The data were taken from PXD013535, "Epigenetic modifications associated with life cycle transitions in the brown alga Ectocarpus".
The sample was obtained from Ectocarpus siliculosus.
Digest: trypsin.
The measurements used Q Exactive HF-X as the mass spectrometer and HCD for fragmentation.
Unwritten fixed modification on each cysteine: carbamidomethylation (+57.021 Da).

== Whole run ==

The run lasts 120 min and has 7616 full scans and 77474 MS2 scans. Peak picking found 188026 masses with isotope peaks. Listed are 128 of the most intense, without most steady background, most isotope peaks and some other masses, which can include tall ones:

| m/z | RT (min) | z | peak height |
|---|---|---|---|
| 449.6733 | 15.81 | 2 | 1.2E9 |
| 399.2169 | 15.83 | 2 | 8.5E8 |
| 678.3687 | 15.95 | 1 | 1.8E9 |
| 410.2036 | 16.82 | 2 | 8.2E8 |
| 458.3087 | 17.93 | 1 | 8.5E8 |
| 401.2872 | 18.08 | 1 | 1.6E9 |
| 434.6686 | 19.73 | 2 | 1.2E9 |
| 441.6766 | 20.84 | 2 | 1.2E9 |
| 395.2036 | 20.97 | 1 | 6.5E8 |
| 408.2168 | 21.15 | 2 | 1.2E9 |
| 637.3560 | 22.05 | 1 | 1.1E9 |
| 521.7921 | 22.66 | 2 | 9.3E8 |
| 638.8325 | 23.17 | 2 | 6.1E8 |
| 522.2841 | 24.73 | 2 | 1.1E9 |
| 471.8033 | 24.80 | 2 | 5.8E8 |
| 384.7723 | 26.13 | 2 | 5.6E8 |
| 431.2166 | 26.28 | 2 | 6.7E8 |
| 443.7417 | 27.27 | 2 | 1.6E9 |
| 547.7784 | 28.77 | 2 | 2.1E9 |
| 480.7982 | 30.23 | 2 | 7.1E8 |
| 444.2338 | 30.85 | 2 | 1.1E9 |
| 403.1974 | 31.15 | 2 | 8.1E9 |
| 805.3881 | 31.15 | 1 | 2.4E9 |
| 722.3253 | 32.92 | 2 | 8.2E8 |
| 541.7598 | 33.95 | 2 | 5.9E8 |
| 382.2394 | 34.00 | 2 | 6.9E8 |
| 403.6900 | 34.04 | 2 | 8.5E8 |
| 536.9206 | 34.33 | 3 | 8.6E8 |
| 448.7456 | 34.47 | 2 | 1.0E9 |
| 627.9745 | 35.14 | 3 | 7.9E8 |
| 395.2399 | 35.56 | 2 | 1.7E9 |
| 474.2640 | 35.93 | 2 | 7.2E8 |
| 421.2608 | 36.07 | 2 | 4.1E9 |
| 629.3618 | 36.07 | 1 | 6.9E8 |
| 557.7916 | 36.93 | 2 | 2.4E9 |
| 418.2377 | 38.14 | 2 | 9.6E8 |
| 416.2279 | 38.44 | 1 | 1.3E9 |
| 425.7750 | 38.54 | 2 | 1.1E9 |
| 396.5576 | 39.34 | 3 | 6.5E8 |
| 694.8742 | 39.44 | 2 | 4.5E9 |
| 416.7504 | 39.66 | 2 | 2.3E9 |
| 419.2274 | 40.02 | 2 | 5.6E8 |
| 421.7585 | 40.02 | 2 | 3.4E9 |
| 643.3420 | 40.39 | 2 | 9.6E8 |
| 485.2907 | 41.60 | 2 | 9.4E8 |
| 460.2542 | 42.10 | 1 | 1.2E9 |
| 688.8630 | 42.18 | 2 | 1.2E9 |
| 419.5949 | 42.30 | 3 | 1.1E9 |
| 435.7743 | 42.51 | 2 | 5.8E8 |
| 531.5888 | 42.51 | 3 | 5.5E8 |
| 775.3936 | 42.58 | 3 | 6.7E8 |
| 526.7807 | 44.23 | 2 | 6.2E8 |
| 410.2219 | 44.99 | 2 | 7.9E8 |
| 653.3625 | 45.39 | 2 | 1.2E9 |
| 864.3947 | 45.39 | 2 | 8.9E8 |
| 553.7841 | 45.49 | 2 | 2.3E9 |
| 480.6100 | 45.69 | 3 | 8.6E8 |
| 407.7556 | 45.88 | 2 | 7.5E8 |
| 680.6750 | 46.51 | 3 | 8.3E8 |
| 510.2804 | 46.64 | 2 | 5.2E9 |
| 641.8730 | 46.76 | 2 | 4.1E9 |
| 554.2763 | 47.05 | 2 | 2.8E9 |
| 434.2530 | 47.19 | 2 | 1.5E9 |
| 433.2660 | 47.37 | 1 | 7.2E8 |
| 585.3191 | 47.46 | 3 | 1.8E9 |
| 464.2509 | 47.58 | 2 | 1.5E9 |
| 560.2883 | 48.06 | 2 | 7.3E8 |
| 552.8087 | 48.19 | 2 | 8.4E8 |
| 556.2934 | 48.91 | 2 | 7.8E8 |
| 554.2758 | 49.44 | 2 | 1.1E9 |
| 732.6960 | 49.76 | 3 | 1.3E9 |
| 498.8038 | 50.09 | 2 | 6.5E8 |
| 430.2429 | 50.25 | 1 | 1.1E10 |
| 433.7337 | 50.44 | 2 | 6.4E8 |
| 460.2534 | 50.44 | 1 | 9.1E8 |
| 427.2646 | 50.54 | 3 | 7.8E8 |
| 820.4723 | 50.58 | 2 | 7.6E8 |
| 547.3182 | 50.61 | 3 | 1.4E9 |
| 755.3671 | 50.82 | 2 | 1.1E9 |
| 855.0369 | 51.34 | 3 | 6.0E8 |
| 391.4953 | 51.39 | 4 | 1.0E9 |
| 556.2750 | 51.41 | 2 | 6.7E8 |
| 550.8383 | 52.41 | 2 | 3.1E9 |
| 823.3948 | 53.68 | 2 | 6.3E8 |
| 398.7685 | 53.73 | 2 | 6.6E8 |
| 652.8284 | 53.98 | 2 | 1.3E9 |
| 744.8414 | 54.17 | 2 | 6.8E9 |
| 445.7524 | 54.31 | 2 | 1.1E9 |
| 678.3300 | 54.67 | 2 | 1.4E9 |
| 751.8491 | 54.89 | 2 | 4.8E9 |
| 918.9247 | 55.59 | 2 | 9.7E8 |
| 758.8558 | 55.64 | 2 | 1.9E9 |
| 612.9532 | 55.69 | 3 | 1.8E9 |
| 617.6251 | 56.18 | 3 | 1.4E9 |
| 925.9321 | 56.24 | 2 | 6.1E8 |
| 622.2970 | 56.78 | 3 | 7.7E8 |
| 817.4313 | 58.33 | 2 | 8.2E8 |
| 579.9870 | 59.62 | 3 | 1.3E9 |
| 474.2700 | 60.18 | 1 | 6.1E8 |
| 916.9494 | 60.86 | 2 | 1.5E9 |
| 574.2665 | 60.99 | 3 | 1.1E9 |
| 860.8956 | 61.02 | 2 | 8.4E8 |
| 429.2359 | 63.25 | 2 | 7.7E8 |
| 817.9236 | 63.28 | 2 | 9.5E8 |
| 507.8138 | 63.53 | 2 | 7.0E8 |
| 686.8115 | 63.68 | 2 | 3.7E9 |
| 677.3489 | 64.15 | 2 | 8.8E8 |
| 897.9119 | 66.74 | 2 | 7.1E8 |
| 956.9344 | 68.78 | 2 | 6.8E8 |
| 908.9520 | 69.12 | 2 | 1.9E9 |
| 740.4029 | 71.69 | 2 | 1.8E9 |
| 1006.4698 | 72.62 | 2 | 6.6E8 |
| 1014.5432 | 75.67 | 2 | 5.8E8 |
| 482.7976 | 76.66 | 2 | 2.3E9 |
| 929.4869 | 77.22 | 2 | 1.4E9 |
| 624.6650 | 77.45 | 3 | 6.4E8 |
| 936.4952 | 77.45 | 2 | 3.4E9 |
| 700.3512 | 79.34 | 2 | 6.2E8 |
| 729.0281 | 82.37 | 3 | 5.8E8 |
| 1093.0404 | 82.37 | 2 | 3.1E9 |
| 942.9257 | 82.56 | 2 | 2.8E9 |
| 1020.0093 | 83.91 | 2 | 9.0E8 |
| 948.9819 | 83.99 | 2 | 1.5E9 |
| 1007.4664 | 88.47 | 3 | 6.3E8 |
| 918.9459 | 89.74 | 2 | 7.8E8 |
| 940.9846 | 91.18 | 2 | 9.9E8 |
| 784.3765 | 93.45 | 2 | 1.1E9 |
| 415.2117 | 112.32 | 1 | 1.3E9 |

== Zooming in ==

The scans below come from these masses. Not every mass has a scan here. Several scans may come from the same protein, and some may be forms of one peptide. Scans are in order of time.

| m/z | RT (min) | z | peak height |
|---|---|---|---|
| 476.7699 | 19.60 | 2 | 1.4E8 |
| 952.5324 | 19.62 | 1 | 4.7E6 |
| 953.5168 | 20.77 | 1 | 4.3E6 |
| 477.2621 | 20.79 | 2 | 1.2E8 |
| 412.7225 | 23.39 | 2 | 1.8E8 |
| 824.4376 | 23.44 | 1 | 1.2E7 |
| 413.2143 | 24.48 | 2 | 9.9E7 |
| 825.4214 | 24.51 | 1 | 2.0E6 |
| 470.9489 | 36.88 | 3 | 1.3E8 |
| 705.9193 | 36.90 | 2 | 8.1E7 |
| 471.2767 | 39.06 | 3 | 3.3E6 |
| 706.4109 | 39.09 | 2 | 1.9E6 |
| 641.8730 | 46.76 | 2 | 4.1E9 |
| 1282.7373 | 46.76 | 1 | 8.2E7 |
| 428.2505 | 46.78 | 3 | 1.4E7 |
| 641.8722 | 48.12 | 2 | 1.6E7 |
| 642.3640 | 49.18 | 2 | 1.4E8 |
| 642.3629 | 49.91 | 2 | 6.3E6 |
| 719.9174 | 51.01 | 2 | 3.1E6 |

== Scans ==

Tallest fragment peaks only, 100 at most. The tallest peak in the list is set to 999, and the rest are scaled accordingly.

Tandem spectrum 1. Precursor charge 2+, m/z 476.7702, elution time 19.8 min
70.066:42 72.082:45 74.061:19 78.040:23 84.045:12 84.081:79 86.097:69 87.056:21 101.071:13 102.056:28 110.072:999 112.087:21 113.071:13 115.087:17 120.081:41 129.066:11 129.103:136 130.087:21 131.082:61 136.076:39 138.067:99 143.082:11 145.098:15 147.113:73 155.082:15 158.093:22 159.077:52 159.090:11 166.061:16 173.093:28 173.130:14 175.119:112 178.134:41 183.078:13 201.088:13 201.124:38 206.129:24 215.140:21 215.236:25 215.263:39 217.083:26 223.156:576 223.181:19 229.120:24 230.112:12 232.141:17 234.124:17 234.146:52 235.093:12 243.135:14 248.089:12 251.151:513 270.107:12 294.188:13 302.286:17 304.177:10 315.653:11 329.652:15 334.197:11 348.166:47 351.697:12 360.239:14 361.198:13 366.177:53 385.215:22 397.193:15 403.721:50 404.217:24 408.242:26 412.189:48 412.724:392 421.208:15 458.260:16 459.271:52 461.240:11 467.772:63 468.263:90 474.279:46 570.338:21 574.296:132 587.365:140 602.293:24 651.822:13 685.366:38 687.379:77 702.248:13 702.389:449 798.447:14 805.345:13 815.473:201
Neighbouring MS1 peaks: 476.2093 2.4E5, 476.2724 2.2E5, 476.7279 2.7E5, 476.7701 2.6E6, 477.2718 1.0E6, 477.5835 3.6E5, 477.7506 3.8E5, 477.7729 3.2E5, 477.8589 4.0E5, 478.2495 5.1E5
Call: HLDLNGRK
Confidence in the match: very high, 99%
From: Adhesin domain-containing protein (Esi_0024_0144, D8LJ91)
Identified fragments:
- 147.113: y1
- 360.239: y3
- 474.279: y4
- 587.365: y5
- 294.188: y5^2
- 702.389: y6
- 351.697: y6^2
- 815.473: y7
- 408.242: y7^2
- 251.151: b2
- 366.177: b3
- 403.721: b7^2
- 129.103: y1-18
- 130.087: y1-17
- 570.338: y5-17
- 685.366: y6-17
- 798.447: y7-17
- 348.166: b3-18
- 223.156: a2
- 201.124: internal LD-28
- 229.120: internal LD
- 84.081: K-17 immonium
- 86.097: L/I immonium
- 87.056: N immonium
- 110.072: H immonium
- 112.087: R-17 immonium

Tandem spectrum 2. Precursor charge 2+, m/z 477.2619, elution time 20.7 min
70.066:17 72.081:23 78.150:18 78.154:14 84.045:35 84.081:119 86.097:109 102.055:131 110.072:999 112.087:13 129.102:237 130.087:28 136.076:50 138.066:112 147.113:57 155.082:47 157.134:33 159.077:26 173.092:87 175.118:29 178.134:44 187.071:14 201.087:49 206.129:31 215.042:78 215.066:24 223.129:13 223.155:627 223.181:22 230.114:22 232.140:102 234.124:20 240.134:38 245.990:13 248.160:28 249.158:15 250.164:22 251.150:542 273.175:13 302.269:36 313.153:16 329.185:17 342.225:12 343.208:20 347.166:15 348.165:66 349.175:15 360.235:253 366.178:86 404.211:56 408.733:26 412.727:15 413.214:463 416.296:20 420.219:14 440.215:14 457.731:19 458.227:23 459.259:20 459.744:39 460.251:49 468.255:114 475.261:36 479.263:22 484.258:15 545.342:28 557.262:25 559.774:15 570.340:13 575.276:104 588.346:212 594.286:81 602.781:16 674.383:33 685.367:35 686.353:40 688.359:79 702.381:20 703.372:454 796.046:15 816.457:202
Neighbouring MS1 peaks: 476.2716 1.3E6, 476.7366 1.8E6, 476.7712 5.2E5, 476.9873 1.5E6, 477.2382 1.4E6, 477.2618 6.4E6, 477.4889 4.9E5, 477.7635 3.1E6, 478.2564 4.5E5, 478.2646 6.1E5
Compared with scan 1, the neutral mass is about 0.98 Da heavier. Recurring here: scan 1's b2, b3, y1 and y3. Shifted by that mass, divided by the ion's charge: scan 1's b7^2 to 404.211, y4 to 475.261, y5 to 588.346, y6 to 703.372, y7 to 816.457.
Call: HLDLN(deam)GRK
Confidence in the match: very high, 99%
From: Adhesin domain-containing protein (Esi_0024_0144, D8LJ91)
Identified fragments:
- 147.113: y1
- 360.235: y3
- 475.261: y4
- 588.346: y5
- 703.372: y6
- 816.457: y7
- 408.733: y7^2
- 251.150: b2
- 366.178: b3
- 479.263: b4
- 240.134: b4^2
- 594.286: b5
- 404.211: b7^2
- 129.102: y1-18
- 130.087: y1-17
- 342.225: y3-18
- 343.208: y3-17
- 685.367: y6-18
- 686.353: y6-17
- 348.165: b3-18
- 223.155: a2
- 468.255: precursor-18^2
- 84.081: K-17 immonium
- 86.097: L/I immonium
- 110.072: H immonium
- 112.087: R-17 immonium

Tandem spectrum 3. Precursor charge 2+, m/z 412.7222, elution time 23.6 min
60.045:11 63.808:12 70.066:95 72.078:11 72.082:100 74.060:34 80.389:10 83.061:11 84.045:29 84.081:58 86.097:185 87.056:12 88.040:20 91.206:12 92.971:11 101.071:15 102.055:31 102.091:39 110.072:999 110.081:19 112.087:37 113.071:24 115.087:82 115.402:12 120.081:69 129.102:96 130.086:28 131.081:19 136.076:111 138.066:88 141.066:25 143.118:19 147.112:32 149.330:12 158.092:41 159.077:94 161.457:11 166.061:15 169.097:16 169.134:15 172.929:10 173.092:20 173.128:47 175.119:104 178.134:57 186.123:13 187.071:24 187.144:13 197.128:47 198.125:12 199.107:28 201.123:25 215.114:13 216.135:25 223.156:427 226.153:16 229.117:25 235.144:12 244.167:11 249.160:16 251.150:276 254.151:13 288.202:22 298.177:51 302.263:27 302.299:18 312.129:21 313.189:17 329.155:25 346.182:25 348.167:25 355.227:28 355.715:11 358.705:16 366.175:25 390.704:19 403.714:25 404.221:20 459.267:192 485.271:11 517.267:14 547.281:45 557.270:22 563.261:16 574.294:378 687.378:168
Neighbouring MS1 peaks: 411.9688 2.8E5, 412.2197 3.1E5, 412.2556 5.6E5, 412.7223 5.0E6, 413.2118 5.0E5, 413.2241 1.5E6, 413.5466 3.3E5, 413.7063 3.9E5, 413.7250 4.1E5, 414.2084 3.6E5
Relative to scan 1, the neutral mass is about 128.10 Da lighter. Shared peaks include scan 1's b2 and b3. Shifted by that mass: that scan's y4 to 346.182 (y3 here), y5 to 459.267 (y4 here), y6 to 574.294 (y5 here), y7 to 687.378 (y6 here).
Call: HLDLNGR
Confidence in the match: very high, 98%
From: Adhesin domain-containing protein (Esi_0024_0144, D8LJ91)
Identified fragments:
- 175.119: y1
- 346.182: y3
- 459.267: y4
- 574.294: y5
- 687.378: y6
- 251.150: b2
- 366.175: b3
- 158.092: y1-17
- 215.114: y2-17
- 329.155: y3-17
- 557.270: y5-17
- 348.167: b3-18
- 223.156: a2
- 403.714: precursor-18^2
- 201.123: internal LD-28
- 229.117: internal LD
- 86.097: L/I immonium
- 87.056: N immonium
- 88.040: D immonium
- 110.072: H immonium
- 112.087: R-17 immonium

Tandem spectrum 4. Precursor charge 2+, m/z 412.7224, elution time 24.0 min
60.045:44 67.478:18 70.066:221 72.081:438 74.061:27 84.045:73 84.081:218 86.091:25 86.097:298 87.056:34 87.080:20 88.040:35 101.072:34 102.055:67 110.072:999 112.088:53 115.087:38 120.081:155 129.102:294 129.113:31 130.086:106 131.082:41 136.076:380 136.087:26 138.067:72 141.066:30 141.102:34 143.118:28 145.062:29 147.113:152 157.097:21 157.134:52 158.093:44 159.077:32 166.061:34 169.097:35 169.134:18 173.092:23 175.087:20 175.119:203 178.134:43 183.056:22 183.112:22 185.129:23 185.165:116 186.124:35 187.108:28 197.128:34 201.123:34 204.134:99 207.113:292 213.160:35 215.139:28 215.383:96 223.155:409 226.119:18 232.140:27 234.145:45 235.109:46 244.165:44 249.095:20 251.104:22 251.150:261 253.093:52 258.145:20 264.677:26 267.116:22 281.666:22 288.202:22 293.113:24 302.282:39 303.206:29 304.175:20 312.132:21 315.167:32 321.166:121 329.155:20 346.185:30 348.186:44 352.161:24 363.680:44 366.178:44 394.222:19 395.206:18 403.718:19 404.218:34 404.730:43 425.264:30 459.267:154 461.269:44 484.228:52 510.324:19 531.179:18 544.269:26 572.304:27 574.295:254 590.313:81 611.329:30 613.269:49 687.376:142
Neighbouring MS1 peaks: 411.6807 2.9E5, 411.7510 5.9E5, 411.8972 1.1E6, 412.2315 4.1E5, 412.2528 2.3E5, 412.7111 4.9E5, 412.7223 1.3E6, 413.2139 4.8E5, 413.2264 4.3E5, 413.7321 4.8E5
The same precursor as scan 3 and at about the same time. Recurring here: scan 3's b2, b3, y1, y3, y4, y5 and y6.
Call: HLDLNGR
Confidence in the match: very high, 99%
From: Adhesin domain-containing protein (Esi_0024_0144, D8LJ91)
Identified fragments:
- 175.119: y1
- 232.140: y2
- 346.185: y3
- 459.267: y4
- 574.295: y5
- 687.376: y6
- 251.150: b2
- 366.178: b3
- 158.093: y1-17
- 329.155: y3-17
- 223.155: a2
- 403.718: precursor-18^2
- 86.097: L/I immonium
- 87.056: N immonium
- 88.040: D immonium
- 110.072: H immonium
- 112.088: R-17 immonium
- 129.113: R immonium

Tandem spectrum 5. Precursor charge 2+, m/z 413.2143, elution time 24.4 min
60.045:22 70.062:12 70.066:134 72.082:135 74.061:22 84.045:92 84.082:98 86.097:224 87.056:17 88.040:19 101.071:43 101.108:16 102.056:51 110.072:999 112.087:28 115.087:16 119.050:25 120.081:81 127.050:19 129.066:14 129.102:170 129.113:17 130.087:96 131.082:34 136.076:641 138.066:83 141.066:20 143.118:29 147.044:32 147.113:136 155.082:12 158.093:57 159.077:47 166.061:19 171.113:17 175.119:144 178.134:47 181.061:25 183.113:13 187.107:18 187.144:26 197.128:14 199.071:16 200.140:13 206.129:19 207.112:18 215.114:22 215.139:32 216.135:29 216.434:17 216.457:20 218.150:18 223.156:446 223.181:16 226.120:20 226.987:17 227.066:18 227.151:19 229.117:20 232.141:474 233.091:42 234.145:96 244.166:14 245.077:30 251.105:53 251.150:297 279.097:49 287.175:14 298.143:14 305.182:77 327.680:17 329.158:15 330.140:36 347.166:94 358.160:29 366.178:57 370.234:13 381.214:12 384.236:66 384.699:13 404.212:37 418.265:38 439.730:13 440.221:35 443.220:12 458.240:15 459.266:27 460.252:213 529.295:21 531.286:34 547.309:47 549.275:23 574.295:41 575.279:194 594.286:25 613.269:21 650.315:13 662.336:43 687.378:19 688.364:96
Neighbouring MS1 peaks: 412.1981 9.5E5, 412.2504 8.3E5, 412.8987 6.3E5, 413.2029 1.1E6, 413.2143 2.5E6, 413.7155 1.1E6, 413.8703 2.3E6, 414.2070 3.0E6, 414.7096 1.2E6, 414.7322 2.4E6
Compared with scan 4, this peptide measures about 0.98 Da heavier. The peaks in common include scan 4's b2, b3, y1 and y2. Moved by the same mass: scan 4's y3 to 347.166, y4 to 460.252, y5 to 575.279, y6 to 688.364.
Call: HLDLN(deam)GR
Confidence in the match: very high, 99%
From: Adhesin domain-containing protein (Esi_0024_0144, D8LJ91)
Identified fragments:
- 175.119: y1
- 232.141: y2
- 347.166: y3
- 460.252: y4
- 575.279: y5
- 688.364: y6
- 251.150: b2
- 366.178: b3
- 594.286: b5
- 158.093: y1-17
- 215.114: y2-17
- 329.158: y3-18
- 330.140: y3-17
- 223.156: a2
- 404.212: precursor-18^2
- 229.117: internal LD
- 86.097: L/I immonium
- 88.040: D immonium
- 110.072: H immonium
- 112.087: R-17 immonium
- 129.113: R immonium

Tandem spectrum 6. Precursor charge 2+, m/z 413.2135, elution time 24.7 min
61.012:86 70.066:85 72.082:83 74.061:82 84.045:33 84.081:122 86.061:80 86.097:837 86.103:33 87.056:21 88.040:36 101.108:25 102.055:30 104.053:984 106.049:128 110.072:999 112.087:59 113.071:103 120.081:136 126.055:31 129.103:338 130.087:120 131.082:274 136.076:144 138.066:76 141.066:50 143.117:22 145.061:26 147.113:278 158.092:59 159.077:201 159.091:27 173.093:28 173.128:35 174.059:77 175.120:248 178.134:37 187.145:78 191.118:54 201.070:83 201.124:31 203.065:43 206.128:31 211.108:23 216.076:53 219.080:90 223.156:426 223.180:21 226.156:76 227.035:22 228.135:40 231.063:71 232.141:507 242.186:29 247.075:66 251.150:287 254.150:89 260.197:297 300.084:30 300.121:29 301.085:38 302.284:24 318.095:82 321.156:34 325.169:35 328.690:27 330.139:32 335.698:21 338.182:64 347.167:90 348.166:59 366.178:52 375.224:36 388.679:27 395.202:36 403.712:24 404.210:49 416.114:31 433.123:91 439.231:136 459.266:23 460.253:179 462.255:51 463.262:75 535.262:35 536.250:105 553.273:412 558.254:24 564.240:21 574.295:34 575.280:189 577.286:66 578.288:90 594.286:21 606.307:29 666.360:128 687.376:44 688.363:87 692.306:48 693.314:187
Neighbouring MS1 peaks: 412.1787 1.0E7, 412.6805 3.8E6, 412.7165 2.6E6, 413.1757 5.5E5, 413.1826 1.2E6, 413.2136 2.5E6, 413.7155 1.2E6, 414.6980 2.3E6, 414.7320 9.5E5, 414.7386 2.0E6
The same precursor as scan 5 and at about the same time. The peaks in common include that scan's b3, b5, y1, y2, y3, y4, y5 and y6.
Call: HLDLN(deam)GR
Confidence in the match: very high, 99%
From: Adhesin domain-containing protein (Esi_0024_0144, D8LJ91)
Identified fragments:
- 175.120: y1
- 232.141: y2
- 347.167: y3
- 460.253: y4
- 575.280: y5
- 688.363: y6
- 251.150: b2
- 366.178: b3
- 594.286: b5
- 158.092: y1-17
- 330.139: y3-17
- 558.254: y5-17
- 348.166: b3-18
- 223.156: a2
- 338.182: a3
- 404.210: precursor-18^2
- 86.097: L/I immonium
- 88.040: D immonium
- 110.072: H immonium
- 112.087: R-17 immonium

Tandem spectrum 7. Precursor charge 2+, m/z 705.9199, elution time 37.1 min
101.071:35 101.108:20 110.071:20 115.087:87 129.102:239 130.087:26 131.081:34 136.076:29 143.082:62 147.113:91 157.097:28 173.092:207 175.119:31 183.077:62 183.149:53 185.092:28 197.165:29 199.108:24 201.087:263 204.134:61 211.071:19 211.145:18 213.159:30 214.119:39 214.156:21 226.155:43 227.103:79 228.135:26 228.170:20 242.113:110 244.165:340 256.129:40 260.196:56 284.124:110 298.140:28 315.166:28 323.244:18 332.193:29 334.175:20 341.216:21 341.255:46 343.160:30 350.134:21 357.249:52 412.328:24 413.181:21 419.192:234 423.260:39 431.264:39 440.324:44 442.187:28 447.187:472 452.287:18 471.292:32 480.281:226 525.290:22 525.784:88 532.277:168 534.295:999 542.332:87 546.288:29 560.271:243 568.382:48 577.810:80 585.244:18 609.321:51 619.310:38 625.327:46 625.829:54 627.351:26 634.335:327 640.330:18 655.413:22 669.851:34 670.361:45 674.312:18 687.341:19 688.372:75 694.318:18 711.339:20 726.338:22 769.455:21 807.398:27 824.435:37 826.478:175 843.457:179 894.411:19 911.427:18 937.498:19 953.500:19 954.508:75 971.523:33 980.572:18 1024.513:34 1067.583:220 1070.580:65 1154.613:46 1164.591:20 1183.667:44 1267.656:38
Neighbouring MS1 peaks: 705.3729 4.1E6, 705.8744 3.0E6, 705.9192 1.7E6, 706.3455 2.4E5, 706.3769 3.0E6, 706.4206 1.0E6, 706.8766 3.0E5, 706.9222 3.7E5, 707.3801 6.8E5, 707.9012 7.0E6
Call: KVIVQPTVDVQGK
Confidence in the match: high, 90%
From: Adhesin domain-containing protein (Esi_0024_0144, D8LJ91)
Identified fragments:
- 147.113: y1
- 204.134: y2
- 332.193: y3
- 431.264: y4
- 546.288: y5
- 843.457: y8
- 971.523: y9
- 1070.580: y10
- 1183.667: y11
- 228.170: b2
- 341.255: b3
- 440.324: b4
- 568.382: b5
- 980.572: b9
- 129.102: y1-18
- 130.087: y1-17
- 315.166: y3-17
- 627.351: y6-18
- 953.500: y9-18
- 211.145: b2-17
- 323.244: b3-18
- 101.108: a1
- 412.328: a4
- 101.071: Q immonium

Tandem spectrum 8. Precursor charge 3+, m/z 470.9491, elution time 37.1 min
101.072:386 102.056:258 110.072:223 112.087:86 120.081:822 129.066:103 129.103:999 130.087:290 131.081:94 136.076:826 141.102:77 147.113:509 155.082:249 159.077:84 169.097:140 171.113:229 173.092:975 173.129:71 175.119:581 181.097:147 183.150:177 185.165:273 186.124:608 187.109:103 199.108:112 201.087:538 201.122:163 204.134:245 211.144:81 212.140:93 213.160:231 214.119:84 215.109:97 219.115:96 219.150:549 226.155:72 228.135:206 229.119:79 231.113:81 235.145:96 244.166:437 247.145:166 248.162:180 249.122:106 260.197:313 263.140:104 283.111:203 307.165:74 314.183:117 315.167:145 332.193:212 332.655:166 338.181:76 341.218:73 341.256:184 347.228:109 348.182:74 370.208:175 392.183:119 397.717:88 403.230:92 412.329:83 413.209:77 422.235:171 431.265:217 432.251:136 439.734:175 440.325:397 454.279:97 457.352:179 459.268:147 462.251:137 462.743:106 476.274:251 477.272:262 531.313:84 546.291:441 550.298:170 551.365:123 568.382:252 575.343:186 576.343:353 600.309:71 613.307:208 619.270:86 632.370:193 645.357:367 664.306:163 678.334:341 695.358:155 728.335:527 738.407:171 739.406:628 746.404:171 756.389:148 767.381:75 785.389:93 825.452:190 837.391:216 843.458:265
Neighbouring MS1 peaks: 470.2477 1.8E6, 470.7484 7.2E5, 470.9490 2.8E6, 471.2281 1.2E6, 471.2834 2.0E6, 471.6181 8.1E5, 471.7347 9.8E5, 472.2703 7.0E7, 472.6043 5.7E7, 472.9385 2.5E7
Same neutral mass as scan 7, in a different charge state and at about the same time. Shared peaks include that scan's b4, b5, y1, y2, y3, y4, y5 and y8.
Call: KVIVQPTVDVQGK
Confidence in the match: very high, 99%
From: Adhesin domain-containing protein (Esi_0024_0144, D8LJ91)
Identified fragments:
- 147.113: y1
- 204.134: y2
- 332.193: y3
- 431.265: y4
- 546.291: y5
- 645.357: y6
- 746.404: y7
- 843.458: y8
- 422.235: y8^2
- 341.256: b3
- 440.325: b4
- 568.382: b5
- 129.103: y1-18
- 130.087: y1-17
- 186.124: y2-18
- 187.109: y2-17
- 314.183: y3-18
- 315.167: y3-17
- 825.452: y8-18
- 211.144: b2-17
- 412.329: a4
- 341.218: internal IVQ
- 101.072: Q immonium

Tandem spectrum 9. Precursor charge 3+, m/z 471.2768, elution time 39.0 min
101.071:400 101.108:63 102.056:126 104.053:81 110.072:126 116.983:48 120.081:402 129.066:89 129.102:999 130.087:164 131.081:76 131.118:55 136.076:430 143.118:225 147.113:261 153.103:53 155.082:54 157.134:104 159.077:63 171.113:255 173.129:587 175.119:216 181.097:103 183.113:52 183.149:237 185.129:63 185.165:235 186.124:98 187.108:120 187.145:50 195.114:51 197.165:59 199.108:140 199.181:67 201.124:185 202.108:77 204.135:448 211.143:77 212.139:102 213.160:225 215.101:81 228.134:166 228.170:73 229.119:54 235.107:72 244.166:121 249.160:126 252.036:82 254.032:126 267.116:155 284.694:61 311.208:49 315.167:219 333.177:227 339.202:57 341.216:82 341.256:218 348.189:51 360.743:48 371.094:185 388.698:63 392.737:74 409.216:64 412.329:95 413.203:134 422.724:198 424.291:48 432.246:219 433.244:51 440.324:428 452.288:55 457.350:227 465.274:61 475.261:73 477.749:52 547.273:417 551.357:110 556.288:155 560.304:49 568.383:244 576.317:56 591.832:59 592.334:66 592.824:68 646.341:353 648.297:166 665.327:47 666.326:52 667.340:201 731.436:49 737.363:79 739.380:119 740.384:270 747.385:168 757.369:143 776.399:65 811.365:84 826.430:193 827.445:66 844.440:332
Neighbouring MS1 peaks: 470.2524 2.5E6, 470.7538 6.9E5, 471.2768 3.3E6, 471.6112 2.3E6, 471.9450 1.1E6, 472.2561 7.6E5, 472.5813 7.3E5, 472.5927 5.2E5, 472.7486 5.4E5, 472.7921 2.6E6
Compared with scan 8, this peptide measures about 0.98 Da heavier. Shared peaks include that scan's b3, b4, b5, y1 and y2. Moved by the same mass: scan 8's y3 to 333.177, y4 to 432.246, y5 to 547.273, y6 to 646.341, y7 to 747.385.
Call: KVIVQPTVDVQ(deam)GK
Confidence in the match: very high, 99%
From: Adhesin domain-containing protein (Esi_0024_0144, D8LJ91)
Identified fragments:
- 147.113: y1
- 204.135: y2
- 333.177: y3
- 432.246: y4
- 547.273: y5
- 646.341: y6
- 747.385: y7
- 844.440: y8
- 422.724: y8^2
- 592.824: y11^2
- 228.170: b2
- 341.256: b3
- 440.324: b4
- 568.383: b5
- 284.694: b5^2
- 129.102: y1-18
- 130.087: y1-17
- 186.124: y2-18
- 187.108: y2-17
- 315.167: y3-18
- 826.430: y8-18
- 477.749: y9-18^2
- 211.143: b2-17
- 551.357: b5-17
- 101.108: a1
- 412.329: a4
- 465.274: precursor-18^3
- 341.216: internal IVQ
- 413.203: internal PTVD
- 101.071: Q immonium

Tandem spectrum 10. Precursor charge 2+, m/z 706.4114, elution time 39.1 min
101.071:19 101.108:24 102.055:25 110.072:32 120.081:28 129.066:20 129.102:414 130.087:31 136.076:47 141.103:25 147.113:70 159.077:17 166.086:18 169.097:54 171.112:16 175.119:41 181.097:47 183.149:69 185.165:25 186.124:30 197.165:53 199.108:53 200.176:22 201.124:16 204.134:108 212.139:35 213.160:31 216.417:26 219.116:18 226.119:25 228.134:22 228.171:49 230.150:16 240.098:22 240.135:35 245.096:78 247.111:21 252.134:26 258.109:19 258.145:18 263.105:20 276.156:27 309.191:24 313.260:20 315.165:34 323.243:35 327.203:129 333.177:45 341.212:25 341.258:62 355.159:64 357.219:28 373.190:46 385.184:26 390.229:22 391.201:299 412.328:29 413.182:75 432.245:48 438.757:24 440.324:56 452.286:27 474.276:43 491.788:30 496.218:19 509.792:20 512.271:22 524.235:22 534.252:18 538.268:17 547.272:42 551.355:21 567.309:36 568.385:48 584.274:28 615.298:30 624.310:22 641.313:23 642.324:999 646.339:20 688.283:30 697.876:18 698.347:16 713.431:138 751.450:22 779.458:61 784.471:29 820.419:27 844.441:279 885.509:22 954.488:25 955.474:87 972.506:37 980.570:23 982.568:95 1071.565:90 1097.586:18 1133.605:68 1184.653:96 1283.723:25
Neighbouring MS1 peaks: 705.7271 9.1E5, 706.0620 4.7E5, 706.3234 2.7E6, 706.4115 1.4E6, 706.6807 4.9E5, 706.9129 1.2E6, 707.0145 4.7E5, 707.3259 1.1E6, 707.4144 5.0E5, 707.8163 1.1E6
Same neutral mass as scan 9, at another charge and at about the same time. The peaks in common include that scan's b5, y1, y2, y3, y4, y5, y6 and y8.
Call: KVIVQPTVDVQ(deam)GK
Confidence in the match: very high, 99%
From: Adhesin domain-containing protein (Esi_0024_0144, D8LJ91)
Identified fragments:
- 147.113: y1
- 204.134: y2
- 333.177: y3
- 432.245: y4
- 547.272: y5
- 646.339: y6
- 844.441: y8
- 972.506: y9
- 1071.565: y10
- 1184.653: y11
- 1283.723: y12
- 228.171: b2
- 341.258: b3
- 440.324: b4
- 568.385: b5
- 980.570: b9
- 129.102: y1-18
- 130.087: y1-17
- 186.124: y2-18
- 315.165: y6-17^2
- 954.488: y9-18
- 955.474: y9-17
- 323.243: b3-18
- 551.355: b5-17
- 101.108: a1
- 200.176: a2
- 313.260: a3
- 412.328: a4
- 512.271: internal PTVDV
- 641.313: internal PTVDVQ(deam)
- 101.071: Q immonium

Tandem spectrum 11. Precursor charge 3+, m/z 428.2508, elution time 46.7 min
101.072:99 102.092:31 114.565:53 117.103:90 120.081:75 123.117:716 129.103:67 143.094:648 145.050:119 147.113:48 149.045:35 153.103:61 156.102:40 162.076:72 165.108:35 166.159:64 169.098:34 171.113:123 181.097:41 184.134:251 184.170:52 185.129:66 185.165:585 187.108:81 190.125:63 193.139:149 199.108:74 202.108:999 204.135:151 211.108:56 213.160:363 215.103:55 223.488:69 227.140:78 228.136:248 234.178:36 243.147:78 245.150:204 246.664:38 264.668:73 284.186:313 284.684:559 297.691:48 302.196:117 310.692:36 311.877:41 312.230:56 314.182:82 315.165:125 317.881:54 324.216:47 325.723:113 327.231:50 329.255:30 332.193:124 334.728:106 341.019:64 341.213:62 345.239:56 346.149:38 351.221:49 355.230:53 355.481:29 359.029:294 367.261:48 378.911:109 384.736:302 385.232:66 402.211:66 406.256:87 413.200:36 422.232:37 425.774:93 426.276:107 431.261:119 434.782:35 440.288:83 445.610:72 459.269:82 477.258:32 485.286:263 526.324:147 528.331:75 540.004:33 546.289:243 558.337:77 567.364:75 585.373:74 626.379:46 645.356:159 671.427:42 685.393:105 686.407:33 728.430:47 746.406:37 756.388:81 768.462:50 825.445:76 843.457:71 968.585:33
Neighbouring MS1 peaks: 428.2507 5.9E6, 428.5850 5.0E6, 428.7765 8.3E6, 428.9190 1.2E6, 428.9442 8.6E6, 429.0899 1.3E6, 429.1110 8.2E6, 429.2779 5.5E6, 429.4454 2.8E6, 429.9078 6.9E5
Relative to scan 7, the neutral mass is about 128.09 Da lighter. The peaks in common include scan 7's y1, y2, y3, y4, y5 and y8. Moved by the same mass: scan 7's b3 to 213.160 (b2 here), b4 to 312.230 (b3 here), b5 to 440.288 (b4 here).
Call: VIVQPTVDVQGK
Confidence in the match: very high, 99%
From: Adhesin domain-containing protein (Esi_0024_0144, D8LJ91)
Identified fragments:
- 147.113: y1
- 204.135: y2
- 332.193: y3
- 431.261: y4
- 546.289: y5
- 645.356: y6
- 746.406: y7
- 843.457: y8
- 422.232: y8^2
- 213.160: b2
- 312.230: b3
- 440.288: b4
- 129.103: y1-18
- 187.108: y2-17
- 314.182: y3-18
- 315.165: y3-17
- 825.445: y8-18
- 477.258: y9-18^2
- 185.165: a2
- 413.200: internal PTVD
- 101.072: Q immonium

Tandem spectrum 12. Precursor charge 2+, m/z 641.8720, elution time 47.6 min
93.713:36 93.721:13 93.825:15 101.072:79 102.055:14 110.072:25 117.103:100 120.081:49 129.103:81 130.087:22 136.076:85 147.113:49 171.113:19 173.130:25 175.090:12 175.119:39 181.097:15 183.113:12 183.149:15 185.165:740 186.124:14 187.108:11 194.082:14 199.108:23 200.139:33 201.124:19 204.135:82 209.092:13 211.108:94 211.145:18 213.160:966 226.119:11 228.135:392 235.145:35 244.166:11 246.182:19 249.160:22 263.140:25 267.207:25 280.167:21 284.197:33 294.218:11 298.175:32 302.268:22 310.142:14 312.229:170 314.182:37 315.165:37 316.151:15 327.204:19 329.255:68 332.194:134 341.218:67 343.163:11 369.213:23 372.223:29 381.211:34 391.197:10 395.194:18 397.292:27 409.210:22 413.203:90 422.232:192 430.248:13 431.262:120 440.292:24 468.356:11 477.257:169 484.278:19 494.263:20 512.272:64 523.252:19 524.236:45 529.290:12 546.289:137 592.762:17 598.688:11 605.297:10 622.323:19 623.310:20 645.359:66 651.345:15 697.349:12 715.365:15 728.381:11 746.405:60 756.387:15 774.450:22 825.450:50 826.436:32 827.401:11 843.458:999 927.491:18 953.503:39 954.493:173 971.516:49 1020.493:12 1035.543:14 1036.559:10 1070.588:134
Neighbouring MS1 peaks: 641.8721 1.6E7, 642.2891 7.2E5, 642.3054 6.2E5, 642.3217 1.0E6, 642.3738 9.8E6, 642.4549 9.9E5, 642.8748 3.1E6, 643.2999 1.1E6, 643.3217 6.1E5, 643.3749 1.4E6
The same neutral mass as scan 11, at another charge. Shared peaks include that scan's y2, y3, y4, y5, y6, y7, y8 and y8^2.
Call: VIVQPTVDVQGK
Confidence in the match: very high, 99%
From: Adhesin domain-containing protein (Esi_0024_0144, D8LJ91)
Identified fragments:
- 147.113: y1
- 204.135: y2
- 332.194: y3
- 431.262: y4
- 546.289: y5
- 645.359: y6
- 746.405: y7
- 843.458: y8
- 422.232: y8^2
- 971.516: y9
- 1070.588: y10
- 213.160: b2
- 312.229: b3
- 440.292: b4
- 129.103: y1-18
- 130.087: y1-17
- 186.124: y2-18
- 187.108: y2-17
- 314.182: y3-18
- 315.165: y3-17
- 825.450: y8-18
- 826.436: y8-17
- 953.503: y9-18
- 954.493: y9-17
- 477.257: y9-18^2
- 294.218: b3-18
- 185.165: a2
- 171.113: internal PT-28
- 173.130: internal TV-28
- 181.097: internal PT-18
- 183.113: internal TV-18
- 199.108: internal PT
- 200.139: internal VQ-28
- 201.124: internal TV
- 226.119: internal QP
- 228.135: internal VQ
- 280.167: internal PTV-18
- 298.175: internal PTV
- 316.151: internal TVD
- 341.218: internal IVQ
- 343.163: internal DVQ
- 413.203: internal PTVD
- 512.272: internal PTVDV
- 101.072: Q immonium

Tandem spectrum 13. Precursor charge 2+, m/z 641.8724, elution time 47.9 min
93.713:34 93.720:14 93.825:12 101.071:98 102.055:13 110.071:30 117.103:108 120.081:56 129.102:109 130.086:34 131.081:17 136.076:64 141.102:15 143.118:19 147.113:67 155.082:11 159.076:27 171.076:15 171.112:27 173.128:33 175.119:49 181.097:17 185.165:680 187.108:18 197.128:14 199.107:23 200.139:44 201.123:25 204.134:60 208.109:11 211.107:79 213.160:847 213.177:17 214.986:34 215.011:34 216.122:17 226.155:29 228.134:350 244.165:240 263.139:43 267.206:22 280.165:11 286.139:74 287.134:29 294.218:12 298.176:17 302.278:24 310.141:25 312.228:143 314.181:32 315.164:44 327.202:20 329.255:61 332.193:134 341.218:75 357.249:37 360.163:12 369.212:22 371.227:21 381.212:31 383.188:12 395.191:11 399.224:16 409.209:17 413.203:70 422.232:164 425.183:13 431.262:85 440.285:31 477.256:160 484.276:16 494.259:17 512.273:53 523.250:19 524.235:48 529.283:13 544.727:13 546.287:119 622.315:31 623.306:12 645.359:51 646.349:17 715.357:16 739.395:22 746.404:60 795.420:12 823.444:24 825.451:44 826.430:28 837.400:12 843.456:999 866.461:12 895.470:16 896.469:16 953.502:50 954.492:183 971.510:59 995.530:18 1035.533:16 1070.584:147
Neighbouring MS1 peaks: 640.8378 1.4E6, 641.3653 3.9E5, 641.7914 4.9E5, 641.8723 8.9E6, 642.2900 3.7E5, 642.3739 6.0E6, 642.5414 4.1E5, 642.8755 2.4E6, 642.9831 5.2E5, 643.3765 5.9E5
The same neutral mass as scan 11, at another charge. Recurring here: scan 11's y2, y3, y4, y5, y6, y7, y8 and y8^2.
Call: VIVQPTVDVQGK
Confidence in the match: very high, 99%
From: Adhesin domain-containing protein (Esi_0024_0144, D8LJ91)
Identified fragments:
- 147.113: y1
- 204.134: y2
- 332.193: y3
- 431.262: y4
- 546.287: y5
- 645.359: y6
- 746.404: y7
- 843.456: y8
- 422.232: y8^2
- 971.510: y9
- 1070.584: y10
- 213.160: b2
- 312.228: b3
- 440.285: b4
- 129.102: y1-18
- 130.086: y1-17
- 187.108: y2-17
- 314.181: y3-18
- 315.164: y3-17
- 825.451: y8-18
- 826.430: y8-17
- 953.502: y9-18
- 954.492: y9-17
- 477.256: y9-18^2
- 294.218: b3-18
- 185.165: a2
- 171.112: internal PT-28
- 173.128: internal TV-28
- 181.097: internal PT-18
- 199.107: internal PT
- 200.139: internal VQ-28
- 201.123: internal TV
- 228.134: internal VQ
- 280.165: internal PTV-18
- 298.176: internal PTV
- 341.218: internal IVQ
- 413.203: internal PTVD
- 512.273: internal PTVDV
- 101.071: Q immonium

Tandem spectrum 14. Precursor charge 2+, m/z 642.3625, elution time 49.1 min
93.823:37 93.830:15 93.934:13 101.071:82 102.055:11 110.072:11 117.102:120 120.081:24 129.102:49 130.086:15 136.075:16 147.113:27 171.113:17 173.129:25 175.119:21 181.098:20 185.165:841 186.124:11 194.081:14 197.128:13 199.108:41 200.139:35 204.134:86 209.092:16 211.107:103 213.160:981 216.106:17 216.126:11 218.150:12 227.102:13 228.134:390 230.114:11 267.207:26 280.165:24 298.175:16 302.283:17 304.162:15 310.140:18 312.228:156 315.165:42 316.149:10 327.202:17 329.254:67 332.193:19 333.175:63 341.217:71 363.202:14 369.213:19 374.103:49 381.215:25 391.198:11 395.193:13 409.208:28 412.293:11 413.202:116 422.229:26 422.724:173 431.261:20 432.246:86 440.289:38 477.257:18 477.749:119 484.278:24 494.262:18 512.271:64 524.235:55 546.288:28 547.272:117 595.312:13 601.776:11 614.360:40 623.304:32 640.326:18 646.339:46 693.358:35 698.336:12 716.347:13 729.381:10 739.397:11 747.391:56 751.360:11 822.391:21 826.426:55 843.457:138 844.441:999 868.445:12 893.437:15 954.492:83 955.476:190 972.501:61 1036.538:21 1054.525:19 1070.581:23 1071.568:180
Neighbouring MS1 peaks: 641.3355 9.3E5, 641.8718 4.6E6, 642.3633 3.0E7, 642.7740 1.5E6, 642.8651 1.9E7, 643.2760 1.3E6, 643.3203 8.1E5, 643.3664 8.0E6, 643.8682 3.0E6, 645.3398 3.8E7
Against scan 11, the neutral mass is about 0.98 Da heavier. Recurring here: that scan's b2, b3, b4, y1 and y2. Shifted by that mass: scan 11's y3 to 333.175, y4 to 432.246, y5 to 547.272, y6 to 646.339, y7 to 747.391.
Call: VIVQPTVDVQ(deam)GK
Confidence in the match: very high, 98%
From: Adhesin domain-containing protein (Esi_0024_0144, D8LJ91)
Identified fragments:
- 147.113: y1
- 204.134: y2
- 333.175: y3
- 432.246: y4
- 547.272: y5
- 646.339: y6
- 747.391: y7
- 844.441: y8
- 422.724: y8^2
- 972.501: y9
- 1071.568: y10
- 213.160: b2
- 312.228: b3
- 440.289: b4
- 129.102: y1-18
- 130.086: y1-17
- 186.124: y2-18
- 315.165: y3-18
- 316.149: y3-17
- 729.381: y7-18
- 826.426: y8-18
- 954.492: y9-18
- 955.476: y9-17
- 477.749: y9-18^2
- 185.165: a2
- 412.293: a4
- 171.113: internal PT-28
- 181.098: internal PT-18
- 199.108: internal PT
- 200.139: internal VQ-28
- 228.134: internal VQ
- 280.165: internal PTV-18
- 298.175: internal PTV
- 341.217: internal IVQ
- 413.202: internal PTVD
- 512.271: internal PTVDV
- 101.071: Q immonium

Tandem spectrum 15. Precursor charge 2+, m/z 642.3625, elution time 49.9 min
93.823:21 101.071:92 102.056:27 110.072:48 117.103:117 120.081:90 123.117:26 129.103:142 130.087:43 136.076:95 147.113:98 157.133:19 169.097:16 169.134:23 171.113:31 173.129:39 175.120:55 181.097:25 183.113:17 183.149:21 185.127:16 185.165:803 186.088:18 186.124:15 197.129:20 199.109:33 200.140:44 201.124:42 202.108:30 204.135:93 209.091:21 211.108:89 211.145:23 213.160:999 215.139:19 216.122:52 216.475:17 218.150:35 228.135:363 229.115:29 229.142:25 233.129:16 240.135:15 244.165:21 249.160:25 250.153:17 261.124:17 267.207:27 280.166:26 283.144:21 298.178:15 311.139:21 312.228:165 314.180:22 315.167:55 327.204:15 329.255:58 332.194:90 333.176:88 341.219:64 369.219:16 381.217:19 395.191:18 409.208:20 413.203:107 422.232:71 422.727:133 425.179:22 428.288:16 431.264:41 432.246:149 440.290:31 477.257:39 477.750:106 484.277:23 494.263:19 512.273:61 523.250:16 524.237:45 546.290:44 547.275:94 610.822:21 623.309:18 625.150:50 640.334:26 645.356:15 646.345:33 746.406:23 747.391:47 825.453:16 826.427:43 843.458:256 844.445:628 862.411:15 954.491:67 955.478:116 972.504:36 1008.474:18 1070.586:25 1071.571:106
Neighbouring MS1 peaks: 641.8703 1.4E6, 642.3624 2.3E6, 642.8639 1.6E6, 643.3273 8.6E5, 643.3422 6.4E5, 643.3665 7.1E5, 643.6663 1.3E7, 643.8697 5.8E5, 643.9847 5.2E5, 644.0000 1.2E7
Same precursor as scan 14. The peaks in common include scan 14's y4, y5, y6, y7, y8, y8^2, y9 and y10.
Call: VIVQPTVDVQ(deam)GK
Confidence in the match: high, 85%
Competing matches: other (very low, 15%)
From: Adhesin domain-containing protein (Esi_0024_0144, D8LJ91)
Identified fragments:
- 147.113: y1
- 204.135: y2
- 333.176: y3
- 432.246: y4
- 547.275: y5
- 646.345: y6
- 747.391: y7
- 844.445: y8
- 422.727: y8^2
- 972.504: y9
- 1071.571: y10
- 213.160: b2
- 312.228: b3
- 440.290: b4
- 129.103: y1-18
- 130.087: y1-17
- 186.124: y2-18
- 315.167: y3-18
- 826.427: y8-18
- 954.491: y9-18
- 955.478: y9-17
- 477.750: y9-18^2
- 185.165: a2
- 171.113: internal PT-28
- 173.129: internal TV-28
- 181.097: internal PT-18
- 183.113: internal TV-18
- 199.109: internal PT
- 200.140: internal VQ-28
- 201.124: internal TV
- 228.135: internal VQ
- 280.166: internal PTV-18
- 298.178: internal PTV
- 341.219: internal IVQ
- 413.203: internal PTVD
- 512.273: internal PTVDV
- 101.071: Q immonium

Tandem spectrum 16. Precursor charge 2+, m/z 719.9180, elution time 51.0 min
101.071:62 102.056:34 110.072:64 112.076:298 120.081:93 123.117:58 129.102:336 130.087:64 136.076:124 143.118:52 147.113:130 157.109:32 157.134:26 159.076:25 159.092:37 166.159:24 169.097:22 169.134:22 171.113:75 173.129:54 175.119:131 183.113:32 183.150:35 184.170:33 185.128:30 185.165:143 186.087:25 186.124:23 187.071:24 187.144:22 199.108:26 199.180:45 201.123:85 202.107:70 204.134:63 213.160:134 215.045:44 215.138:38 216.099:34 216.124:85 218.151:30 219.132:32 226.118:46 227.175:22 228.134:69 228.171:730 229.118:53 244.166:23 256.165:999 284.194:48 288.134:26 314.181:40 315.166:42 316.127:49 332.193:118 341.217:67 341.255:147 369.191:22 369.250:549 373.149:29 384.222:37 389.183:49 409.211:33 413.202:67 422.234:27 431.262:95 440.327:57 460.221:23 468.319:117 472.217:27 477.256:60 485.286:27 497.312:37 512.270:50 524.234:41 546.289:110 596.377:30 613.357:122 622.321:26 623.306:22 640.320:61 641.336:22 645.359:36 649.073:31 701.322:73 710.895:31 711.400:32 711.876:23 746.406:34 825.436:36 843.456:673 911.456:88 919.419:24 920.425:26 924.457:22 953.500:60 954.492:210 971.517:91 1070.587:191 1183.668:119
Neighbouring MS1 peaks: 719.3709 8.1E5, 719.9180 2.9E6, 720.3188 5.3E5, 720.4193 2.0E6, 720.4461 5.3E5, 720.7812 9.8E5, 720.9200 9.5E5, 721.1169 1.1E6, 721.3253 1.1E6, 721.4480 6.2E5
Relative to scan 8, this peptide measures about 28.00 Da heavier. Recurring here: that scan's y2, y3, y4, y5, y6, y7, y8 and y8^2. Shifted by that mass: scan 8's b3 to 369.250, b4 to 468.319, b5 to 596.377.
Call: K(fo)VIVQPTVDVQGK
Confidence in the match: high, 90%
From: Adhesin domain-containing protein (Esi_0024_0144, D8LJ91)
Identified fragments:
- 147.113: y1
- 204.134: y2
- 332.193: y3
- 431.262: y4
- 546.289: y5
- 645.359: y6
- 746.406: y7
- 843.456: y8
- 422.234: y8^2
- 971.517: y9
- 1070.587: y10
- 1183.668: y11
- 256.165: b2
- 369.250: b3
- 468.319: b4
- 596.377: b5
- 130.087: y1-17
- 186.124: y2-18
- 315.166: y3-17
- 314.181: y6-18^2
- 953.500: y9-18
- 954.492: y9-17
- 477.256: y9-18^2
- 129.102: a1
- 228.171: a2
- 341.255: a3
- 711.400: precursor-17^2
- 171.113: internal PT-28
- 173.129: internal TV-28
- 183.113: internal TV-18
- 185.165: internal VI-28
- 186.087: internal QG
- 199.108: internal PT
- 201.123: internal TV
- 213.160: internal VI
- 226.118: internal QP
- 228.134: internal VQ
- 341.217: internal IVQ
- 413.202: internal PTVD
- 512.270: internal PTVDV
- 101.071: Q immonium

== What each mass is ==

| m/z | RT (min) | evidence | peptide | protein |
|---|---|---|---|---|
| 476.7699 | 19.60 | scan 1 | HLDLNGRK | Adhesin domain-containing protein (D8LJ91) |
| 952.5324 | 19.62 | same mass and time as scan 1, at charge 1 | HLDLNGRK | Adhesin domain-containing protein (D8LJ91) |
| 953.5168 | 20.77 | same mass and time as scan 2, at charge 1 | HLDLN(deam)GRK | Adhesin domain-containing protein (D8LJ91) |
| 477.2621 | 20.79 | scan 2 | HLDLN(deam)GRK | Adhesin domain-containing protein (D8LJ91) |
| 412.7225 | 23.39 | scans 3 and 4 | HLDLNGR | Adhesin domain-containing protein (D8LJ91) |
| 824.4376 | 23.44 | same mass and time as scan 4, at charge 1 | HLDLNGR | Adhesin domain-containing protein (D8LJ91) |
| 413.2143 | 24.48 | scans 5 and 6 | HLDLN(deam)GR | Adhesin domain-containing protein (D8LJ91) |
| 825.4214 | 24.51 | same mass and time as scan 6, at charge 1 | HLDLN(deam)GR | Adhesin domain-containing protein (D8LJ91) |
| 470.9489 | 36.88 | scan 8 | KVIVQPTVDVQGK | Adhesin domain-containing protein (D8LJ91) |
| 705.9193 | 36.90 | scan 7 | KVIVQPTVDVQGK | Adhesin domain-containing protein (D8LJ91) |
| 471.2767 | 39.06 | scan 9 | KVIVQPTVDVQ(deam)GK | Adhesin domain-containing protein (D8LJ91) |
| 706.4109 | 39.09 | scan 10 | KVIVQPTVDVQ(deam)GK | Adhesin domain-containing protein (D8LJ91) |
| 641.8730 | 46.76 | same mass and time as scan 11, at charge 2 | VIVQPTVDVQGK | Adhesin domain-containing protein (D8LJ91) |
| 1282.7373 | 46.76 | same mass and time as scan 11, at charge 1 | VIVQPTVDVQGK | Adhesin domain-containing protein (D8LJ91) |
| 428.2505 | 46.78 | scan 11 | VIVQPTVDVQGK | Adhesin domain-containing protein (D8LJ91) |
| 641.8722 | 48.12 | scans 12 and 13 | VIVQPTVDVQGK | Adhesin domain-containing protein (D8LJ91) |
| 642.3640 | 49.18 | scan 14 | VIVQPTVDVQ(deam)GK | Adhesin domain-containing protein (D8LJ91) |
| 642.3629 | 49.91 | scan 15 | VIVQPTVDVQ(deam)GK | Adhesin domain-containing protein (D8LJ91) |
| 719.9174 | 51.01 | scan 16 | K(fo)VIVQPTVDVQGK | Adhesin domain-containing protein (D8LJ91) |

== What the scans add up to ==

- Scans 1, 2, 3, 4, 5, 6, 7, 8, 9, 10, 11, 12, 13, 14, 15 and 16: 4 peptides of Adhesin domain-containing protein (Esi_0024_0144, D8LJ91). These scans cover residues 163-182 of its 292 residues.